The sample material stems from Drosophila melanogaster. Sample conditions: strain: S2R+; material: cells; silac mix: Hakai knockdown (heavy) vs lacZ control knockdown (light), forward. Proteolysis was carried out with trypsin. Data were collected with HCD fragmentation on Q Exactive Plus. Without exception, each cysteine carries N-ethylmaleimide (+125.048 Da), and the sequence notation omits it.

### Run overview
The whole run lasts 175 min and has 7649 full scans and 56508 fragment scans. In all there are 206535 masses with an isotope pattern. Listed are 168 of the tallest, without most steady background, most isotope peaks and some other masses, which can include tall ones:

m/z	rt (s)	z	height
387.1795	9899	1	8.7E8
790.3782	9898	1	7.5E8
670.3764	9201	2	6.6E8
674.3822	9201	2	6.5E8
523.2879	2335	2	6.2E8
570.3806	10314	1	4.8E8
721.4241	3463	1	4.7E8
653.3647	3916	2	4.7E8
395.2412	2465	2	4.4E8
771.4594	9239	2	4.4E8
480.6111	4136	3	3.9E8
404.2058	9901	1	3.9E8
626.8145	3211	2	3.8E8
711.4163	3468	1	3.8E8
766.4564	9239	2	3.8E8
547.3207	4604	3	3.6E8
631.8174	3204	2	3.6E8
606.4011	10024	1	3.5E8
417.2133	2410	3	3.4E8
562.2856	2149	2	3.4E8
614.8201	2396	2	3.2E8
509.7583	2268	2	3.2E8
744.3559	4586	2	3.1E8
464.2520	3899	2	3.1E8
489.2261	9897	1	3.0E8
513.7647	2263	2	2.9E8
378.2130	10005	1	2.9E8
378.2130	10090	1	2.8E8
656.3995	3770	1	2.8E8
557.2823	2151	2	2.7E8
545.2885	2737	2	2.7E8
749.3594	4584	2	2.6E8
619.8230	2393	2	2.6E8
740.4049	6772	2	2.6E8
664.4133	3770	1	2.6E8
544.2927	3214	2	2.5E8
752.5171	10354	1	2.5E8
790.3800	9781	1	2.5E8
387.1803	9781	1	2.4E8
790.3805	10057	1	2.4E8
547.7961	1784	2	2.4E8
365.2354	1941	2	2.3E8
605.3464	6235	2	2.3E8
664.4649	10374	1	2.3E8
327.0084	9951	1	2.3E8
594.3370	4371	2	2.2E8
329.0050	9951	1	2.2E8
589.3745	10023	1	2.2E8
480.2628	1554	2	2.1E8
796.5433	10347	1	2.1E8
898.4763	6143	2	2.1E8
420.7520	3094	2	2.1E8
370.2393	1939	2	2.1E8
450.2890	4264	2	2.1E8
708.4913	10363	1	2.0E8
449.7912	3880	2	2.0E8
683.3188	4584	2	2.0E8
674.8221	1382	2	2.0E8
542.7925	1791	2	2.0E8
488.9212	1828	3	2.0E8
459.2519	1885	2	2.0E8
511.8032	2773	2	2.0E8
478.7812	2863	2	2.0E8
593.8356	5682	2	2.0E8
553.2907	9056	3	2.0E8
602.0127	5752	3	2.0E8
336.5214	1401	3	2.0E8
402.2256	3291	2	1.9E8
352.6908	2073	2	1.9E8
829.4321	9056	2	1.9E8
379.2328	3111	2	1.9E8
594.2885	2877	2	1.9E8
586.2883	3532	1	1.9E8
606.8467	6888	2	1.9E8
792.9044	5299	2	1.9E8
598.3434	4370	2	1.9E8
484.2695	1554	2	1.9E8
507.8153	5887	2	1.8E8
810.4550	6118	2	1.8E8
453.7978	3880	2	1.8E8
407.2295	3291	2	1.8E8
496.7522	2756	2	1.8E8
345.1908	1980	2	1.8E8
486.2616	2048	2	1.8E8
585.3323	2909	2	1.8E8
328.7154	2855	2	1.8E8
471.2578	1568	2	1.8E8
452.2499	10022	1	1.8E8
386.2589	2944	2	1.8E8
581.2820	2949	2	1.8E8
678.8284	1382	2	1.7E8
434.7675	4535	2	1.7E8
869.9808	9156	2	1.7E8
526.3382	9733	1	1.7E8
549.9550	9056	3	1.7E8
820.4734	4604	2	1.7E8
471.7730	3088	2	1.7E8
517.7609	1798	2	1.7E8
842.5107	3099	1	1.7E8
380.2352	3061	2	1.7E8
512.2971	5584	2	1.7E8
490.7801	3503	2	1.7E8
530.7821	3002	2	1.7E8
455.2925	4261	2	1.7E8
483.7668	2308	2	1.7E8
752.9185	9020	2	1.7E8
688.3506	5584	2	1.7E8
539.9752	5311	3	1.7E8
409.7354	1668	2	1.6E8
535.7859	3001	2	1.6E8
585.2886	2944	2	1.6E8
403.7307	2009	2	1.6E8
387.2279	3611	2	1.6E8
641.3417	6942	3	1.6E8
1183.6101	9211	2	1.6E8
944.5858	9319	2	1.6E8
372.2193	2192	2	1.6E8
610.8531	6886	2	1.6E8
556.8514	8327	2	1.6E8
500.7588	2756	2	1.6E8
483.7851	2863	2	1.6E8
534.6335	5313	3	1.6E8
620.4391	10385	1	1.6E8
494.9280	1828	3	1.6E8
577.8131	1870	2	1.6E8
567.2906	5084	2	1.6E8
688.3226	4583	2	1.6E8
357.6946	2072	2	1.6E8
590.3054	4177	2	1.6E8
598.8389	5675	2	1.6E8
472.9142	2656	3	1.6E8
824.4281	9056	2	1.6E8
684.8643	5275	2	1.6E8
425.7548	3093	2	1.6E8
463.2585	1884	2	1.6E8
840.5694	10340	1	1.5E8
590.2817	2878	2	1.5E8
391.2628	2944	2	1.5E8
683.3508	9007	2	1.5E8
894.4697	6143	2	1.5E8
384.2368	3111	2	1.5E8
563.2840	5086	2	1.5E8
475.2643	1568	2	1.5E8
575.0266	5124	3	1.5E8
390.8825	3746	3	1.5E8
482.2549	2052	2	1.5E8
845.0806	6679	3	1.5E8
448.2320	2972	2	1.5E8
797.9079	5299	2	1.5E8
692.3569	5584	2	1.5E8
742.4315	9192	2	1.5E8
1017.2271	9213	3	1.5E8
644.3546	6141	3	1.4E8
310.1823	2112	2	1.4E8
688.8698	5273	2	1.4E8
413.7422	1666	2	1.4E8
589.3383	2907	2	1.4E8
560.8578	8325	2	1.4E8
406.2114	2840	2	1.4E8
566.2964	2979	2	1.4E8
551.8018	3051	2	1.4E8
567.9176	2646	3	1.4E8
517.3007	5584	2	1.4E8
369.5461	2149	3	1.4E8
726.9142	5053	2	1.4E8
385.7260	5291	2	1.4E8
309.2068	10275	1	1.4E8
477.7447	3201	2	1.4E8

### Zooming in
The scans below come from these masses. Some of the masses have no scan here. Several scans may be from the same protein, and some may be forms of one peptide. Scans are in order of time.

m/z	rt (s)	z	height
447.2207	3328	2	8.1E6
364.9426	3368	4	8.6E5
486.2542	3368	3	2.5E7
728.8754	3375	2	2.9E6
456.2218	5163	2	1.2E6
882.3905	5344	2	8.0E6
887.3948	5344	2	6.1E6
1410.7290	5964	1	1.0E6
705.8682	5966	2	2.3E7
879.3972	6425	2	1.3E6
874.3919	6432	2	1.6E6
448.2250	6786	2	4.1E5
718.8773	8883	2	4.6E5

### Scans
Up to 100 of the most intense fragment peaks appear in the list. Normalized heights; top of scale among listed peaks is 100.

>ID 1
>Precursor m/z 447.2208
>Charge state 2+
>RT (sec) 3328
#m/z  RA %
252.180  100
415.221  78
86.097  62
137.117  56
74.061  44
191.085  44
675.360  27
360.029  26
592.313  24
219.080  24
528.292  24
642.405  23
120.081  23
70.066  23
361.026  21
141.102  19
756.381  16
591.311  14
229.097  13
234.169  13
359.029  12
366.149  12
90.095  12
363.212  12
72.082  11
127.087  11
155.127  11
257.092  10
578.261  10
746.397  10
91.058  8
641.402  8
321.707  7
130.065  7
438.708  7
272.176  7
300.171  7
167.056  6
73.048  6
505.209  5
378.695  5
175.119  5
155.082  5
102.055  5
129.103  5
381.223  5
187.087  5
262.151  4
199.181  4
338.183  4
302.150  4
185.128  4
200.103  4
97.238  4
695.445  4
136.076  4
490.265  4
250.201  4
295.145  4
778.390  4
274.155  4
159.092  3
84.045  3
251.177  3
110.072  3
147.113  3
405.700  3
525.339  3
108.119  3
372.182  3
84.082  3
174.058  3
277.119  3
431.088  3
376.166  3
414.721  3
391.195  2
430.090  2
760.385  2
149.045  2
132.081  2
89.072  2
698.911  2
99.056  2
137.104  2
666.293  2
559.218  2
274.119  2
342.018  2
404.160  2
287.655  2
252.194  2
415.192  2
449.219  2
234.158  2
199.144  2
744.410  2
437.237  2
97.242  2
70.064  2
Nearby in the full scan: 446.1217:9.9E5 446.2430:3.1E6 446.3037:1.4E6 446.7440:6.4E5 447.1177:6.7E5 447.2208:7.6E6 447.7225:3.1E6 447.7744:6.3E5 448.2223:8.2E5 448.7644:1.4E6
What each peak is:
155.127 → y1
252.180 → y2
381.223 → y3
528.292 → y4
675.360 → y5
338.183 → y5^2+
746.397 → y6
219.080 → b2
366.149 → b3
137.117 → y1-H2O
234.169 → y2-H2O
363.212 → y3-H2O
155.082 → b2-CH4SO
302.150 → b3-CH4SO
449.219 → b4-CH4SO
578.261 → b5-CH4SO
191.085 → a2
415.221 → p-CH4SO^2+
438.708 → p-NH3^2+
70.066 → Imm-P
84.045 → Imm-E-H2O
102.055 → Imm-E
120.081 → Imm-F
Putative peptide: M(+15.99)AFFEPK(+8.01) (0.99)
Source protein: LD25351p (Papss, Q961A8)

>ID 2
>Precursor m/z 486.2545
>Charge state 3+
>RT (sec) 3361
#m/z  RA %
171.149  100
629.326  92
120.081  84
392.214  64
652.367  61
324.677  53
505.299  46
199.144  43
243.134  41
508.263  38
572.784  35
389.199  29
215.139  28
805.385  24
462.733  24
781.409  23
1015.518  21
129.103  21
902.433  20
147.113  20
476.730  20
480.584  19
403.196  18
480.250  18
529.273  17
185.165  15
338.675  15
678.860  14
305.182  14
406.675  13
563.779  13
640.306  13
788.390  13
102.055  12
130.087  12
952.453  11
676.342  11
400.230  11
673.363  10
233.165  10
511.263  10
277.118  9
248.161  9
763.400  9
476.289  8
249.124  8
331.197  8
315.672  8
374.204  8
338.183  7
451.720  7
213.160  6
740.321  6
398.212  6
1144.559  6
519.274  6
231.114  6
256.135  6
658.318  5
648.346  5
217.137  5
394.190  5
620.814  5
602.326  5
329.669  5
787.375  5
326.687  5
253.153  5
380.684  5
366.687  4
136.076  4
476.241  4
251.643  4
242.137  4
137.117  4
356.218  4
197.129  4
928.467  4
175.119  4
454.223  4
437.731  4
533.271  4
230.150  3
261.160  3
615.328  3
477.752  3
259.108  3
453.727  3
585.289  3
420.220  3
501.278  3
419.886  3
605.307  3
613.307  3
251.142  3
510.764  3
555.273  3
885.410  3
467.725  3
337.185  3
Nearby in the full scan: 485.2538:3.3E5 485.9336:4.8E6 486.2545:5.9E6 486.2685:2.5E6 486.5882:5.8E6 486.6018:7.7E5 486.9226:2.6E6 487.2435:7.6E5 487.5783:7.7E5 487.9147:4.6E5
What each peak is:
147.113 → y1
248.161 → y2
305.182 → y3
392.214 → y4
505.299 → y5
253.153 → y5^2+
652.367 → y6
326.687 → y6^2+
781.409 → y7
400.230 → b3
529.273 → b4
676.342 → b5
338.675 → b5^2+
805.385 → b6
403.196 → b6^2+
952.453 → b7
476.730 → b7^2+
533.271 → b8^2+
129.103 → y1-H2O
130.087 → y1-NH3
230.150 → y2-H2O
374.204 → y4-H2O
763.400 → y7-H2O
511.263 → b4-H2O
256.135 → b4-H2O^2+
329.669 → b5-H2O^2+
787.375 → b6-H2O
394.190 → b6-H2O^2+
467.725 → b7-H2O^2+
501.278 → a4
648.346 → a5
480.250 → p-H2O^3+
102.055 → Imm-E
120.081 → Imm-F
480.584 → p-H2O^3+ isotope
Putative peptide: RKDEFEFISGTK (0.99)
Source protein: LD25351p (Papss, Q961A8)

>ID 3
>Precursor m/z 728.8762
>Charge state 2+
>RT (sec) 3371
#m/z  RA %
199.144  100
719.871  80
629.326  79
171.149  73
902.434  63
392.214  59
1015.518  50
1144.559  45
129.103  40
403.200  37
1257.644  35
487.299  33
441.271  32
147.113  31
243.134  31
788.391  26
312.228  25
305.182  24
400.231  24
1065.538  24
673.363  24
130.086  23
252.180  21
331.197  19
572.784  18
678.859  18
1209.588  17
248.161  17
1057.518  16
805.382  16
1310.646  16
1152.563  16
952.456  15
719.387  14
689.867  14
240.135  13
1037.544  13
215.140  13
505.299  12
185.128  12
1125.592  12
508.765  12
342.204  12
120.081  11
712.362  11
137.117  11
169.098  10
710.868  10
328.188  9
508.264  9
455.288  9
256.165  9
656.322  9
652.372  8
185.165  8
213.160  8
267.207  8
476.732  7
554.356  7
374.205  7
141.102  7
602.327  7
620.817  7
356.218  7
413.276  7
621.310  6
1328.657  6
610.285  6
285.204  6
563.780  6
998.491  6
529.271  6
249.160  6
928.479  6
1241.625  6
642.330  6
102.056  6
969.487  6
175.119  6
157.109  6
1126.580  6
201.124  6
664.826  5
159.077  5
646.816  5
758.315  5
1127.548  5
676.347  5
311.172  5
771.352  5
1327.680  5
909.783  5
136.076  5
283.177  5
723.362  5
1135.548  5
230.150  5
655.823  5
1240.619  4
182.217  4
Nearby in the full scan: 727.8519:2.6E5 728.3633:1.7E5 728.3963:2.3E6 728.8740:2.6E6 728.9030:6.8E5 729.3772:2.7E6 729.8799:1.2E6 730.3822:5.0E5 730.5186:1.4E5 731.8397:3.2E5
Same neutral mass as scan 2, in a different charge state and at about the same time. Shared peaks include scan 2's b7, b7^2+, y1, y2, y3, y4, y5 and y6.
What each peak is:
147.113 → y1
248.161 → y2
305.182 → y3
392.214 → y4
505.299 → y5
652.372 → y6
928.479 → y8
1057.518 → y9
285.204 → b2
400.231 → b3
529.271 → b4
676.347 → b5
805.382 → b6
403.200 → b6^2+
952.456 → b7
476.732 → b7^2+
1065.538 → b8
1152.563 → b9
1209.588 → b10
1310.646 → b11
655.823 → b11^2+
129.103 → y1-H2O
130.086 → y1-NH3
230.150 → y2-H2O
374.205 → y4-H2O
1135.548 → b9-NH3
646.816 → b11-H2O^2+
1037.544 → a8
719.871 → p-H2O^2+
102.056 → Imm-E
120.081 → Imm-F
Putative peptide: RKDEFEFISGTK (0.99)
Source protein: LD25351p (Papss, Q961A8)
Probable second peptide in the scan: VVIELNDADRPSK, charge 2, m/z 728.40; its peaks: b2 199.144, b3 312.228, y3 331.197, b4 441.271, y4 487.299, b5 554.356, y5 602.327, y6 673.363, y7 788.391, y8 902.434, b9 969.487, y9 1015.518, b10 1125.592, y10 1144.559, y11 1257.644

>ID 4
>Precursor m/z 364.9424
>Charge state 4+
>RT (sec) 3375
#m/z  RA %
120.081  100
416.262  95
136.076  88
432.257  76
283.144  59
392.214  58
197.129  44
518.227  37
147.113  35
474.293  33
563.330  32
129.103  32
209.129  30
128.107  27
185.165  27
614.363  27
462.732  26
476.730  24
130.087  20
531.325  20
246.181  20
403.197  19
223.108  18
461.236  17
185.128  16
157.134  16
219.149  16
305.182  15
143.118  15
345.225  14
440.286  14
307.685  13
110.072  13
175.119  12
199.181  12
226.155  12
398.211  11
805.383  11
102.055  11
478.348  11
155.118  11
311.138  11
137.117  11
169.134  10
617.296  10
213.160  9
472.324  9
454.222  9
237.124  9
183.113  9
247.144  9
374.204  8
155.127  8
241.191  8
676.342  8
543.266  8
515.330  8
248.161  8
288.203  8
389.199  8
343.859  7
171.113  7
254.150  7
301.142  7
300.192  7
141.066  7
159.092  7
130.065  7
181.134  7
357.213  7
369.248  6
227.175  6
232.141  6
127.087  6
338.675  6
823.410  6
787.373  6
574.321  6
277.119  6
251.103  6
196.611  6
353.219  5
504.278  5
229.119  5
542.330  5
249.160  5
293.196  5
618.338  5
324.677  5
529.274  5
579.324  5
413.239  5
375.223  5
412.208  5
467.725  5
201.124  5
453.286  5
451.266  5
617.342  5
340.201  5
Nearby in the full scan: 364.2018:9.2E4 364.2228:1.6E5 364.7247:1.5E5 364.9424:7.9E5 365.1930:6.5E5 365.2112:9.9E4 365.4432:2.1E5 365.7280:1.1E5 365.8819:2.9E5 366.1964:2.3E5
Same neutral mass as scan 2, at another charge and at about the same time. Shared peaks include that scan's b5^2+, b6, b6^2+, b7^2+, y1, y2, y3 and y4.
What each peak is:
147.113 → y1
248.161 → y2
305.182 → y3
392.214 → y4
196.611 → y4^2+
529.274 → b4
676.342 → b5
338.675 → b5^2+
805.383 → b6
403.197 → b6^2+
476.730 → b7^2+
129.103 → y1-H2O
130.087 → y1-NH3
374.204 → y4-H2O
787.373 → b6-H2O
467.725 → b7-H2O^2+
102.055 → Imm-E
120.081 → Imm-F
Putative peptide: RKDEFEFISGTK (0.99)
Source protein: LD25351p (Papss, Q961A8)

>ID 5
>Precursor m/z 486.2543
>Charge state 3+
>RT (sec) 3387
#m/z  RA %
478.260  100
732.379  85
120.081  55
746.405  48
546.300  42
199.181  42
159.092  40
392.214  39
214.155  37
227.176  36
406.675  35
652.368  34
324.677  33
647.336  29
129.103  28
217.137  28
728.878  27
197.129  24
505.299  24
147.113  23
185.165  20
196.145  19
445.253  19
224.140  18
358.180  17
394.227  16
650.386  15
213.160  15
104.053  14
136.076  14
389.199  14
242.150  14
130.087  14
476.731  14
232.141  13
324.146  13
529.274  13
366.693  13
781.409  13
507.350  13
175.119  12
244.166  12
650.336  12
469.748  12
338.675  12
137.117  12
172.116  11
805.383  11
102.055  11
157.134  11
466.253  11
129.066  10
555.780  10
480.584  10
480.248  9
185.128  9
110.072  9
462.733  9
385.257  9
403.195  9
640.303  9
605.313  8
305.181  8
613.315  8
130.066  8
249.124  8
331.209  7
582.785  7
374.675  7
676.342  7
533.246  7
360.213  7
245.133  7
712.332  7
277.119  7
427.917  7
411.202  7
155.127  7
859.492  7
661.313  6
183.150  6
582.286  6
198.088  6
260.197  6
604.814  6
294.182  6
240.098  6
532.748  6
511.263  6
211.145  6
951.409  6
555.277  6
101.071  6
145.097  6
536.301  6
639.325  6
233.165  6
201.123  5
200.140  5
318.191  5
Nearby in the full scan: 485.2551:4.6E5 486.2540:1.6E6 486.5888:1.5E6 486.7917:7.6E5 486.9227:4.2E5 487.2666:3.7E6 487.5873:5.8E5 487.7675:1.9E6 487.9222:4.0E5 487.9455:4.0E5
The same neutral mass as scan 4, in a different charge state and at about the same time. Recurring here: that scan's b5, b5^2+, b6, b6^2+, b7^2+, y1, y3 and y4.
What each peak is:
147.113 → y1
305.181 → y3
392.214 → y4
505.299 → y5
652.368 → y6
781.409 → y7
529.274 → b4
676.342 → b5
338.675 → b5^2+
805.383 → b6
403.195 → b6^2+
476.731 → b7^2+
129.103 → y1-H2O
130.087 → y1-NH3
511.263 → b4-H2O
480.248 → p-H2O^3+
728.878 → p^2+
102.055 → Imm-E
120.081 → Imm-F
480.584 → p-H2O^3+ isotope
Putative peptide: RKDEFEFISGTK (0.99)
Source protein: LD25351p (Papss, Q961A8)

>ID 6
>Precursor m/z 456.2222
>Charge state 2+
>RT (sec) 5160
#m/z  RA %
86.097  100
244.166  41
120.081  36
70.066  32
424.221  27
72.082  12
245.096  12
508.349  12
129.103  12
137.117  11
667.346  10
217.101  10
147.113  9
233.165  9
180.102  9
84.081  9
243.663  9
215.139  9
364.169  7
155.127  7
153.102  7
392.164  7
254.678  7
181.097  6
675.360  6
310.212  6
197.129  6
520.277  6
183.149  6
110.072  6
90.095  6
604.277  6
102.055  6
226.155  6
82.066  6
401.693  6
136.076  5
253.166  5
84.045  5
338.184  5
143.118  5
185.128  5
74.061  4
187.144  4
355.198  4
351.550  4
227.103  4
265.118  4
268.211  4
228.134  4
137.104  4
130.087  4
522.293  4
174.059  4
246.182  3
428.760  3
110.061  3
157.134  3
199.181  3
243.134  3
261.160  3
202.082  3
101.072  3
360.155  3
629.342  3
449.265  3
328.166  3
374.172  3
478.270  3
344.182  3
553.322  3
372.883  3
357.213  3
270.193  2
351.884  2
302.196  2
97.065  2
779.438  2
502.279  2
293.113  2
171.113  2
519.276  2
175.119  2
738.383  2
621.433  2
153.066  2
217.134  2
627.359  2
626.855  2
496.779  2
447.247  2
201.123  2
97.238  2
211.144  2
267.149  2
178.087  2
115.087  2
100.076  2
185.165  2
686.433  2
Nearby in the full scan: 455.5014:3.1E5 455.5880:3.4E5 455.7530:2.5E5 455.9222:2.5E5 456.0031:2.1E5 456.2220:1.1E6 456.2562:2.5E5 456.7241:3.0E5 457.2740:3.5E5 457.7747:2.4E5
What each peak is:
147.113 → y1
244.166 → y2
520.277 → y4
667.346 → y5
738.383 → y6
174.059 → b1
245.096 → b2
392.164 → b3
129.103 → y1-H2O
130.087 → y1-NH3
226.155 → y2-H2O
355.198 → y3-H2O
217.101 → a2
364.169 → a3
374.172 → internal-FEP
70.066 → Imm-P
84.045 → Imm-E-H2O
84.081 → Imm-K-NH3
102.055 → Imm-E
120.081 → Imm-F
Putative peptide: (+42.01)-MAFFEPK (0.90)
Source protein: LD25351p (Papss, Q961A8)

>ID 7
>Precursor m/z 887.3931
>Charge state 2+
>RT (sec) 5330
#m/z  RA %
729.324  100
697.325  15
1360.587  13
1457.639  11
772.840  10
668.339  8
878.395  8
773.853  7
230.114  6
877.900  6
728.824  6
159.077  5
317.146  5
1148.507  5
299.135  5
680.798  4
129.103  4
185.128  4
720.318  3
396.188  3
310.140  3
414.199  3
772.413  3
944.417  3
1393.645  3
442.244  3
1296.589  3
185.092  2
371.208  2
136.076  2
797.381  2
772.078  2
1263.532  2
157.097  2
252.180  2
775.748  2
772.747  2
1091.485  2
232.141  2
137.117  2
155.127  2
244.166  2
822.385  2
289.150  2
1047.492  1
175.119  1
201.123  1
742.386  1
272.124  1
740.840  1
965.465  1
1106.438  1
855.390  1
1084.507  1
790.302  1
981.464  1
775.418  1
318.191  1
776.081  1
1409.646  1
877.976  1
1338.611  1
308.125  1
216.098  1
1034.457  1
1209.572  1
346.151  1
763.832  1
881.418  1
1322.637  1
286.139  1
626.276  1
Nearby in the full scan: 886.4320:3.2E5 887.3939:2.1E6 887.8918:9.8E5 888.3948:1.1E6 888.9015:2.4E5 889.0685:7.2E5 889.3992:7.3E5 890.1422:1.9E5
What each peak is:
185.128 → y1
371.208 → y2
442.244 → y3
668.339 → y5
797.381 → y6
944.417 → y7
1091.485 → y8
1148.507 → y9
1263.532 → y10
1360.587 → y11
680.798 → y11^2+
1457.639 → y12
729.324 → y12^2+
772.840 → y13^2+
159.077 → b2
230.114 → b3
317.146 → b4
414.199 → b5
626.276 → b7
1106.438 → b11
1084.507 → y9-CH4SO
1296.589 → y11-CH4SO
1393.645 → y12-CH4SO
697.325 → y12-CH4SO^2+
720.318 → y12-H2O^2+
740.840 → y13-CH4SO^2+
763.832 → y13-H2O^2+
299.135 → b4-H2O
396.188 → b5-H2O
289.150 → a4
855.390 → p-CH4SO^2+
878.395 → p-H2O^2+
157.097 → internal-SP-CO
185.092 → internal-SP
216.098 → internal-GAS
310.140 → internal-PPD
Putative peptide: TGASPPDGFM(+15.99)EPEAWR(+10.01) (0.99)
Source protein: LD25351p (Papss, Q961A8)

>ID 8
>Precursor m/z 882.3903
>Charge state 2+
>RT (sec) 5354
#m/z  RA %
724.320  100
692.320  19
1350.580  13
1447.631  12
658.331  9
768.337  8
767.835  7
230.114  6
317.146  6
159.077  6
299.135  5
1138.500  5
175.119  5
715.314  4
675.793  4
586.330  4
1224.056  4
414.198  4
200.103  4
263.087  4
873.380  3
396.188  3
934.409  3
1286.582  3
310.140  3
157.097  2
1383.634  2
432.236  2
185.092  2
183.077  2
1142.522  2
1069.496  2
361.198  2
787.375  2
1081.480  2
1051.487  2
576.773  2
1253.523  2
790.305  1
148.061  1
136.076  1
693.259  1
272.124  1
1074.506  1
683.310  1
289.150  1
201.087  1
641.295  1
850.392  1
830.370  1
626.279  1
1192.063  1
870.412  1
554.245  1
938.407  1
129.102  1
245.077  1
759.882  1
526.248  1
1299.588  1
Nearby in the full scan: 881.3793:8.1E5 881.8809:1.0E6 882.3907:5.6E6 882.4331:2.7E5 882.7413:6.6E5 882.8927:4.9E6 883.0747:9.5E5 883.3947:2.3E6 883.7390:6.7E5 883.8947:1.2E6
Against scan 7, this peptide measures about 10.01 Da lighter. The peaks in common include scan 7's b2, b3, b4, b5 and b7. Moved by the same mass: scan 7's y1 to 175.119, y2 to 361.198, y3 to 432.236, y5 to 658.331, y6 to 787.375.
What each peak is:
175.119 → y1
361.198 → y2
432.236 → y3
658.331 → y5
787.375 → y6
934.409 → y7
1081.480 → y8
1138.500 → y9
1253.523 → y10
1350.580 → y11
675.793 → y11^2+
1447.631 → y12
724.320 → y12^2+
767.835 → y13^2+
159.077 → b2
230.114 → b3
317.146 → b4
414.198 → b5
626.279 → b7
830.370 → b9
870.412 → y7-CH4SO
1074.506 → y9-CH4SO
1286.582 → y11-CH4SO
1383.634 → y12-CH4SO
692.320 → y12-CH4SO^2+
715.314 → y12-H2O^2+
299.135 → b4-H2O
396.188 → b5-H2O
289.150 → a4
850.392 → p-CH4SO^2+
873.380 → p-H2O^2+
157.097 → internal-SP-CO
183.077 → internal-EA-H2O
185.092 → internal-SP
201.087 → internal-EA
310.140 → internal-PPD
693.259 → internal-PDGFM(+15.99)E
768.337 → y13^2+ isotope
Putative peptide: TGASPPDGFM(+15.99)EPEAWR (0.99)
Source protein: LD25351p (Papss, Q961A8)

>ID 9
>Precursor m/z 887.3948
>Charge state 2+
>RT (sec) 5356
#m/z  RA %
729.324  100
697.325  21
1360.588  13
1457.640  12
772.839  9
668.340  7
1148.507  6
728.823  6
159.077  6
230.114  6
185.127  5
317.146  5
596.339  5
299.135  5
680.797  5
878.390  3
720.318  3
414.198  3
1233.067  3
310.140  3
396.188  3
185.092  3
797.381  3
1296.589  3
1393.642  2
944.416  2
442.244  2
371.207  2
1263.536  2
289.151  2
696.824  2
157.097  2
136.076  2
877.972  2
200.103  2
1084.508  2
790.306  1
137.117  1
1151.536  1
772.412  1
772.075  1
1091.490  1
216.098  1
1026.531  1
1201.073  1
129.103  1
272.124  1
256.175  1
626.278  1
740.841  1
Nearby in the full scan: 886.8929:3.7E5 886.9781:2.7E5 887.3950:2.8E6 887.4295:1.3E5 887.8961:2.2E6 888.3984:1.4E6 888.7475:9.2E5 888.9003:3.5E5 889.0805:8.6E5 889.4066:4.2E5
Same precursor as scan 7 and at about the same time. The peaks in common include scan 7's y8, y9, y10, y11, y11^2+, y12, y12^2+ and y13^2+.
What each peak is:
185.127 → y1
371.207 → y2
442.244 → y3
668.340 → y5
797.381 → y6
944.416 → y7
1091.490 → y8
1148.507 → y9
1263.536 → y10
1360.588 → y11
680.797 → y11^2+
1457.640 → y12
729.324 → y12^2+
772.839 → y13^2+
159.077 → b2
230.114 → b3
317.146 → b4
414.198 → b5
626.278 → b7
1084.508 → y9-CH4SO
1296.589 → y11-CH4SO
1393.642 → y12-CH4SO
697.325 → y12-CH4SO^2+
720.318 → y12-H2O^2+
740.841 → y13-CH4SO^2+
299.135 → b4-H2O
396.188 → b5-H2O
289.151 → a4
878.390 → p-H2O^2+
157.097 → internal-SP-CO
185.092 → internal-SP
216.098 → internal-GAS
310.140 → internal-PPD
Putative peptide: TGASPPDGFM(+15.99)EPEAWR(+10.01) (0.99)
Source protein: LD25351p (Papss, Q961A8)

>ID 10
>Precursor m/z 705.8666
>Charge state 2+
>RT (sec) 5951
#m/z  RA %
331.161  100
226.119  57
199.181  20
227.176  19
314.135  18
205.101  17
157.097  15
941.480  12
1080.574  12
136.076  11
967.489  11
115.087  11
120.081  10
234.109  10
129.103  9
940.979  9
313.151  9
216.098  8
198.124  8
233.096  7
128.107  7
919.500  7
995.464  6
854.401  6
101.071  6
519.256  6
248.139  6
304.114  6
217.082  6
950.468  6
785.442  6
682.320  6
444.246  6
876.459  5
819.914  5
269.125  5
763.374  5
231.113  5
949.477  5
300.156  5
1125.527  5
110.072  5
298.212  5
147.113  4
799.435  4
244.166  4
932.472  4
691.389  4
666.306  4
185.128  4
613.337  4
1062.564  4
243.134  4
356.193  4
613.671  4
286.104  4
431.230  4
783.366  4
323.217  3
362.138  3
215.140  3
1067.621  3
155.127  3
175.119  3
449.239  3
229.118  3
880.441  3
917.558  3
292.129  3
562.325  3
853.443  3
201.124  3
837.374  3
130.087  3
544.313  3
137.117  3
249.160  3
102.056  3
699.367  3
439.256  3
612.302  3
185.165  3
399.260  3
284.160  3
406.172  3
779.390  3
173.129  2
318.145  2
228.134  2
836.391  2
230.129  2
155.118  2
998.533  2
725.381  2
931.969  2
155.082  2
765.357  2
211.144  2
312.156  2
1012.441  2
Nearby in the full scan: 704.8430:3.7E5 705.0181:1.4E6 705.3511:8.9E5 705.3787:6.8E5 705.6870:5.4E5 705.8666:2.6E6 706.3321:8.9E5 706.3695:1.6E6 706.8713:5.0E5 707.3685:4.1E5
What each peak is:
234.109 → y2
331.161 → y3
444.246 → y4
227.176 → b2
298.212 → b3
399.260 → b4
562.325 → b5
725.381 → b6
853.443 → b7
967.489 → b8
1080.574 → b9
216.098 → y2-H2O
217.082 → y2-NH3
313.151 → y3-H2O
314.135 → y3-NH3
544.313 → b5-H2O
949.477 → b8-H2O
950.468 → b8-NH3
1062.564 → b9-H2O
199.181 → a2
356.193 → internal-QNL
406.172 → internal-YQN
449.239 → internal-LATY
519.256 → internal-YQNL
101.071 → Imm-Q
136.076 → Imm-Y
Putative peptide: ILATYYQNLPQS (0.99)
Source protein: LD25351p (Papss, Q961A8)

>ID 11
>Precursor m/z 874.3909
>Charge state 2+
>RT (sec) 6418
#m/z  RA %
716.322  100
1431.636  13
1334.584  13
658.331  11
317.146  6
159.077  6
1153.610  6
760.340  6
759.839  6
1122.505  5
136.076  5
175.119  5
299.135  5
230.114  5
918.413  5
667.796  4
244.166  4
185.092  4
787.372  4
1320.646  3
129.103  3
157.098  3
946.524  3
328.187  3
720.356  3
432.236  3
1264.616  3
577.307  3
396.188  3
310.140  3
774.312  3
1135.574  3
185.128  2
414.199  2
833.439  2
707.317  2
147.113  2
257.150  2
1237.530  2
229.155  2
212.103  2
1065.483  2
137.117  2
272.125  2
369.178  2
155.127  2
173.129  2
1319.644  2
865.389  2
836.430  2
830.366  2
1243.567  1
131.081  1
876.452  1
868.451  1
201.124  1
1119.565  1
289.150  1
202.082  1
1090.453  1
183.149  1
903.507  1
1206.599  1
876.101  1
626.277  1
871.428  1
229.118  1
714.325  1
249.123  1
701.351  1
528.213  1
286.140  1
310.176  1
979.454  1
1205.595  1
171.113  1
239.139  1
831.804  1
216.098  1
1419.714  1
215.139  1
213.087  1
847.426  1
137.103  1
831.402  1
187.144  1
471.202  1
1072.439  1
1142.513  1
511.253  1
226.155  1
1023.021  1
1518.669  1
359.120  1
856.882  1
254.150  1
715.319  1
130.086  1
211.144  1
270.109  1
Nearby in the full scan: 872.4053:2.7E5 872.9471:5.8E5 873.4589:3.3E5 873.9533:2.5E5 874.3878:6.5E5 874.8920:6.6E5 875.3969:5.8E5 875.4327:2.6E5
Compared with scan 8, the neutral mass is about 16.00 Da lighter. Shared peaks include scan 8's b4, b5, b7, b9, y1, y3, y5 and y6. Moved by the same mass: scan 8's y7 to 918.413, y8 to 1065.483, y9 to 1122.505, y10 to 1237.530, y11 to 1334.584.
What each peak is:
175.119 → y1
432.236 → y3
658.331 → y5
787.372 → y6
918.413 → y7
1065.483 → y8
1122.505 → y9
1237.530 → y10
1334.584 → y11
667.796 → y11^2+
1431.636 → y12
716.322 → y12^2+
1518.669 → y13
759.839 → y13^2+
159.077 → b2
230.114 → b3
317.146 → b4
414.199 → b5
511.253 → b6
626.277 → b7
830.366 → b9
1090.453 → b11
707.317 → y12-H2O^2+
212.103 → b3-H2O
299.135 → b4-H2O
396.188 → b5-H2O
1072.439 → b11-H2O
131.081 → a2
289.150 → a4
865.389 → p-H2O^2+
157.098 → internal-SP-CO
185.092 → internal-SP
213.087 → internal-PD
216.098 → internal-GAS
270.109 → internal-PDG
310.140 → internal-PPD
760.340 → y13^2+ isotope
Putative peptide: TGASPPDGFMEPEAWR (0.99)
Source protein: LD25351p (Papss, Q961A8)

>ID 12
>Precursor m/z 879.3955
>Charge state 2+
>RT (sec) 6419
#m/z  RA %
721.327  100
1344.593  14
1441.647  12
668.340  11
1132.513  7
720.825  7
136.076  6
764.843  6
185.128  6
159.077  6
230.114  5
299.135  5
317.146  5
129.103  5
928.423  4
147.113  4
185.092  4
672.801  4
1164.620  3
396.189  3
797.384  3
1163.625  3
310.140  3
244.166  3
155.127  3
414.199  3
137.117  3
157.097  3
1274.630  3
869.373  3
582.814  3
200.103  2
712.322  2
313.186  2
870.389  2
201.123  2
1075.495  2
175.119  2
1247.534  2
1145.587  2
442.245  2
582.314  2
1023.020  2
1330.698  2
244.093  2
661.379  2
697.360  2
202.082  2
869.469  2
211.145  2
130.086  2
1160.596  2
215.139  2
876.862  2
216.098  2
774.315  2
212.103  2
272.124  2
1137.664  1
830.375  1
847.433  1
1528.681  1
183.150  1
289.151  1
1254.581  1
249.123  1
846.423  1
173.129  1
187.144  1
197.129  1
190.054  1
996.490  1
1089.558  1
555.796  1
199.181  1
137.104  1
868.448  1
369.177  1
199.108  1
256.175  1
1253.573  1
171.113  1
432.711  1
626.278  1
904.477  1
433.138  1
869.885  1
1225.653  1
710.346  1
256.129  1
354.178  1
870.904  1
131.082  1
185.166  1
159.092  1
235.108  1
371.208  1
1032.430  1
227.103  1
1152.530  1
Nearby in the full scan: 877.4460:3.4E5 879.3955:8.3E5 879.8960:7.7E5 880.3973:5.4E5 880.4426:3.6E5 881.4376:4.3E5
Relative to scan 11, the neutral mass is about 10.01 Da heavier. Shared peaks include that scan's b2, b3, b4, b5, b7 and b9. Shifted by that mass: scan 11's y1 to 185.128, y3 to 442.245, y5 to 668.340, y6 to 797.384, y7 to 928.423.
What each peak is:
185.128 → y1
371.208 → y2
442.245 → y3
668.340 → y5
797.384 → y6
928.423 → y7
1075.495 → y8
1132.513 → y9
1247.534 → y10
1344.593 → y11
672.801 → y11^2+
1441.647 → y12
721.327 → y12^2+
1528.681 → y13
764.843 → y13^2+
159.077 → b2
230.114 → b3
317.146 → b4
414.199 → b5
626.278 → b7
830.375 → b9
354.178 → y2-NH3
712.322 → y12-H2O^2+
212.103 → b3-H2O
299.135 → b4-H2O
396.189 → b5-H2O
131.082 → a2
289.151 → a4
870.389 → p-H2O^2+
157.097 → internal-SP-CO
185.092 → internal-SP
199.108 → internal-EP-CO
216.098 → internal-GAS
227.103 → internal-EP
256.129 → internal-ASP
310.140 → internal-PPD
159.092 → Imm-W
Putative peptide: TGASPPDGFMEPEAWR(+10.01) (0.99)
Source protein: LD25351p (Papss, Q961A8)

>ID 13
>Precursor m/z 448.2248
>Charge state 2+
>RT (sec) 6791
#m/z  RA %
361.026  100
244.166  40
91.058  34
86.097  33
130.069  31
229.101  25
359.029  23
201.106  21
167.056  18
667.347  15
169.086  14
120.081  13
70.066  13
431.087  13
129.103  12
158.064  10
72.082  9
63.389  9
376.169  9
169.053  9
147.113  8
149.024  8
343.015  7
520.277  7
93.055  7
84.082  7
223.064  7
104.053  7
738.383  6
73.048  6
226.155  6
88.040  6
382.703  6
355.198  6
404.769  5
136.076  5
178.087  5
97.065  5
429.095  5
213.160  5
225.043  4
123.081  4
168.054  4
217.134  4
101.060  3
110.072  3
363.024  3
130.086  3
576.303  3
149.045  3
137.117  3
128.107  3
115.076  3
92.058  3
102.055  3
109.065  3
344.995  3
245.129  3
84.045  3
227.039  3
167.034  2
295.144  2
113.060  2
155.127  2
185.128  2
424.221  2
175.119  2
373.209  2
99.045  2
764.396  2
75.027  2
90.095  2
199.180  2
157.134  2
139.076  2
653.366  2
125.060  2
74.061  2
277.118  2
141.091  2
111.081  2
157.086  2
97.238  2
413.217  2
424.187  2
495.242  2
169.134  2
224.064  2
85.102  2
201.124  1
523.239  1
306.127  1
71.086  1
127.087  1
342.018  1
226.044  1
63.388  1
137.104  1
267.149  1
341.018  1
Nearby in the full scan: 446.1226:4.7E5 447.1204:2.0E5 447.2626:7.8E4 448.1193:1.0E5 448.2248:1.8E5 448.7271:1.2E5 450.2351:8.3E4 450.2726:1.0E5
Against scan 6, this peptide measures about 15.99 Da lighter. Recurring here: that scan's y1, y2, y4, y5 and y6. Shifted by that mass: scan 6's b1 to 158.064, b2 to 229.101, b3 to 376.169.
What each peak is:
147.113 → y1
244.166 → y2
373.209 → y3
520.277 → y4
667.347 → y5
738.383 → y6
158.064 → b1
229.101 → b2
376.169 → b3
523.239 → b4
129.103 → y1-H2O
130.086 → y1-NH3
226.155 → y2-H2O
355.198 → y3-H2O
130.069 → a1
201.106 → a2
495.242 → a4
424.187 → internal-FFE
70.066 → Imm-P
84.045 → Imm-E-H2O
84.082 → Imm-K-NH3
102.055 → Imm-E
104.053 → Imm-M
120.081 → Imm-F
Putative peptide: (+26.02)-MAFFEPK (0.85)
Source protein: LD25351p (Papss, Q961A8)

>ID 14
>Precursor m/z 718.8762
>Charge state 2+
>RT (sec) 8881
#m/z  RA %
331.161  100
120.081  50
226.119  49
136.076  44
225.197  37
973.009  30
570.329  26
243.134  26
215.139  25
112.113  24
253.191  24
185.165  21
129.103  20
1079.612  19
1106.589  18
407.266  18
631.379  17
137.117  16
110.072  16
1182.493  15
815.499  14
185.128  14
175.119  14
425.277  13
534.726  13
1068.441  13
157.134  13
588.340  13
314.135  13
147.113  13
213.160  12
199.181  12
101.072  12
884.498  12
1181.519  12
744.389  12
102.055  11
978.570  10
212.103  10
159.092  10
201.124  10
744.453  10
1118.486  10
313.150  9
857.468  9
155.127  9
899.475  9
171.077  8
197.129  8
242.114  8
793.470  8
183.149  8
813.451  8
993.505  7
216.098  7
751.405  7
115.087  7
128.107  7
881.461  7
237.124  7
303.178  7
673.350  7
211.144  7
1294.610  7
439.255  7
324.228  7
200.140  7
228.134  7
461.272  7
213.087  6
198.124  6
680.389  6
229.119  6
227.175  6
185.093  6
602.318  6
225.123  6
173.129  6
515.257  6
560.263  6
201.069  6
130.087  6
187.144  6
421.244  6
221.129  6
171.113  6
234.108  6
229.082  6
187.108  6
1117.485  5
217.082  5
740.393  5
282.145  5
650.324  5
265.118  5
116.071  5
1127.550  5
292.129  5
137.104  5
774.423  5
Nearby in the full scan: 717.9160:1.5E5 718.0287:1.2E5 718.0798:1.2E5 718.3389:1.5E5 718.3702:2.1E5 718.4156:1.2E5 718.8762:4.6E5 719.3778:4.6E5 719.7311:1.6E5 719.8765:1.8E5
Compared with scan 10, this peptide measures about 26.02 Da heavier. Recurring here: that scan's y2 and y3. Moved by the same mass: that scan's b2 to 253.191, b3 to 324.228, b4 to 425.277, b5 to 588.340, b6 to 751.405.
What each peak is:
234.108 → y2
331.161 → y3
253.191 → b2
324.228 → b3
425.277 → b4
588.340 → b5
751.405 → b6
993.505 → b8
1106.589 → b9
216.098 → y2-H2O
217.082 → y2-NH3
313.150 → y3-H2O
314.135 → y3-NH3
407.266 → b4-H2O
570.329 → b5-H2O
112.113 → a1
225.197 → a2
101.072 → Imm-Q
136.076 → Imm-Y
Putative peptide: (+26.02)-ILATYYQNLPQS (0.90)
Source protein: LD25351p (Papss, Q961A8)

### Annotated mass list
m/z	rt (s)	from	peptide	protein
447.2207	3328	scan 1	M(+15.99)AFFEPK(+8.01)	Papss
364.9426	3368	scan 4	RKDEFEFISGTK	Papss
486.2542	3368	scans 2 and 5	RKDEFEFISGTK	Papss
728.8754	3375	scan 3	RKDEFEFISGTK	Papss
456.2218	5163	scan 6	(+42.01)-MAFFEPK	Papss
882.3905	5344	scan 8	TGASPPDGFM(+15.99)EPEAWR	Papss
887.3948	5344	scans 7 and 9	TGASPPDGFM(+15.99)EPEAWR(+10.01)	Papss
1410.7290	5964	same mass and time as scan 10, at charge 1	ILATYYQNLPQS	Papss
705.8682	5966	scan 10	ILATYYQNLPQS	Papss
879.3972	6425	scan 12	TGASPPDGFMEPEAWR(+10.01)	Papss
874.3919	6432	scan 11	TGASPPDGFMEPEAWR	Papss
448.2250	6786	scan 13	(+26.02)-MAFFEPK	Papss
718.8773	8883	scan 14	(+26.02)-ILATYYQNLPQS	Papss

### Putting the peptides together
- Scans 1, 2, 3, 4, 5, 6, 7, 8, 9, 10, 11, 12, 13 and 14: 4 peptides of LD25351p (Papss, Q961A8). These scans cover residues 577-595 and 602-629 of its 629 residues.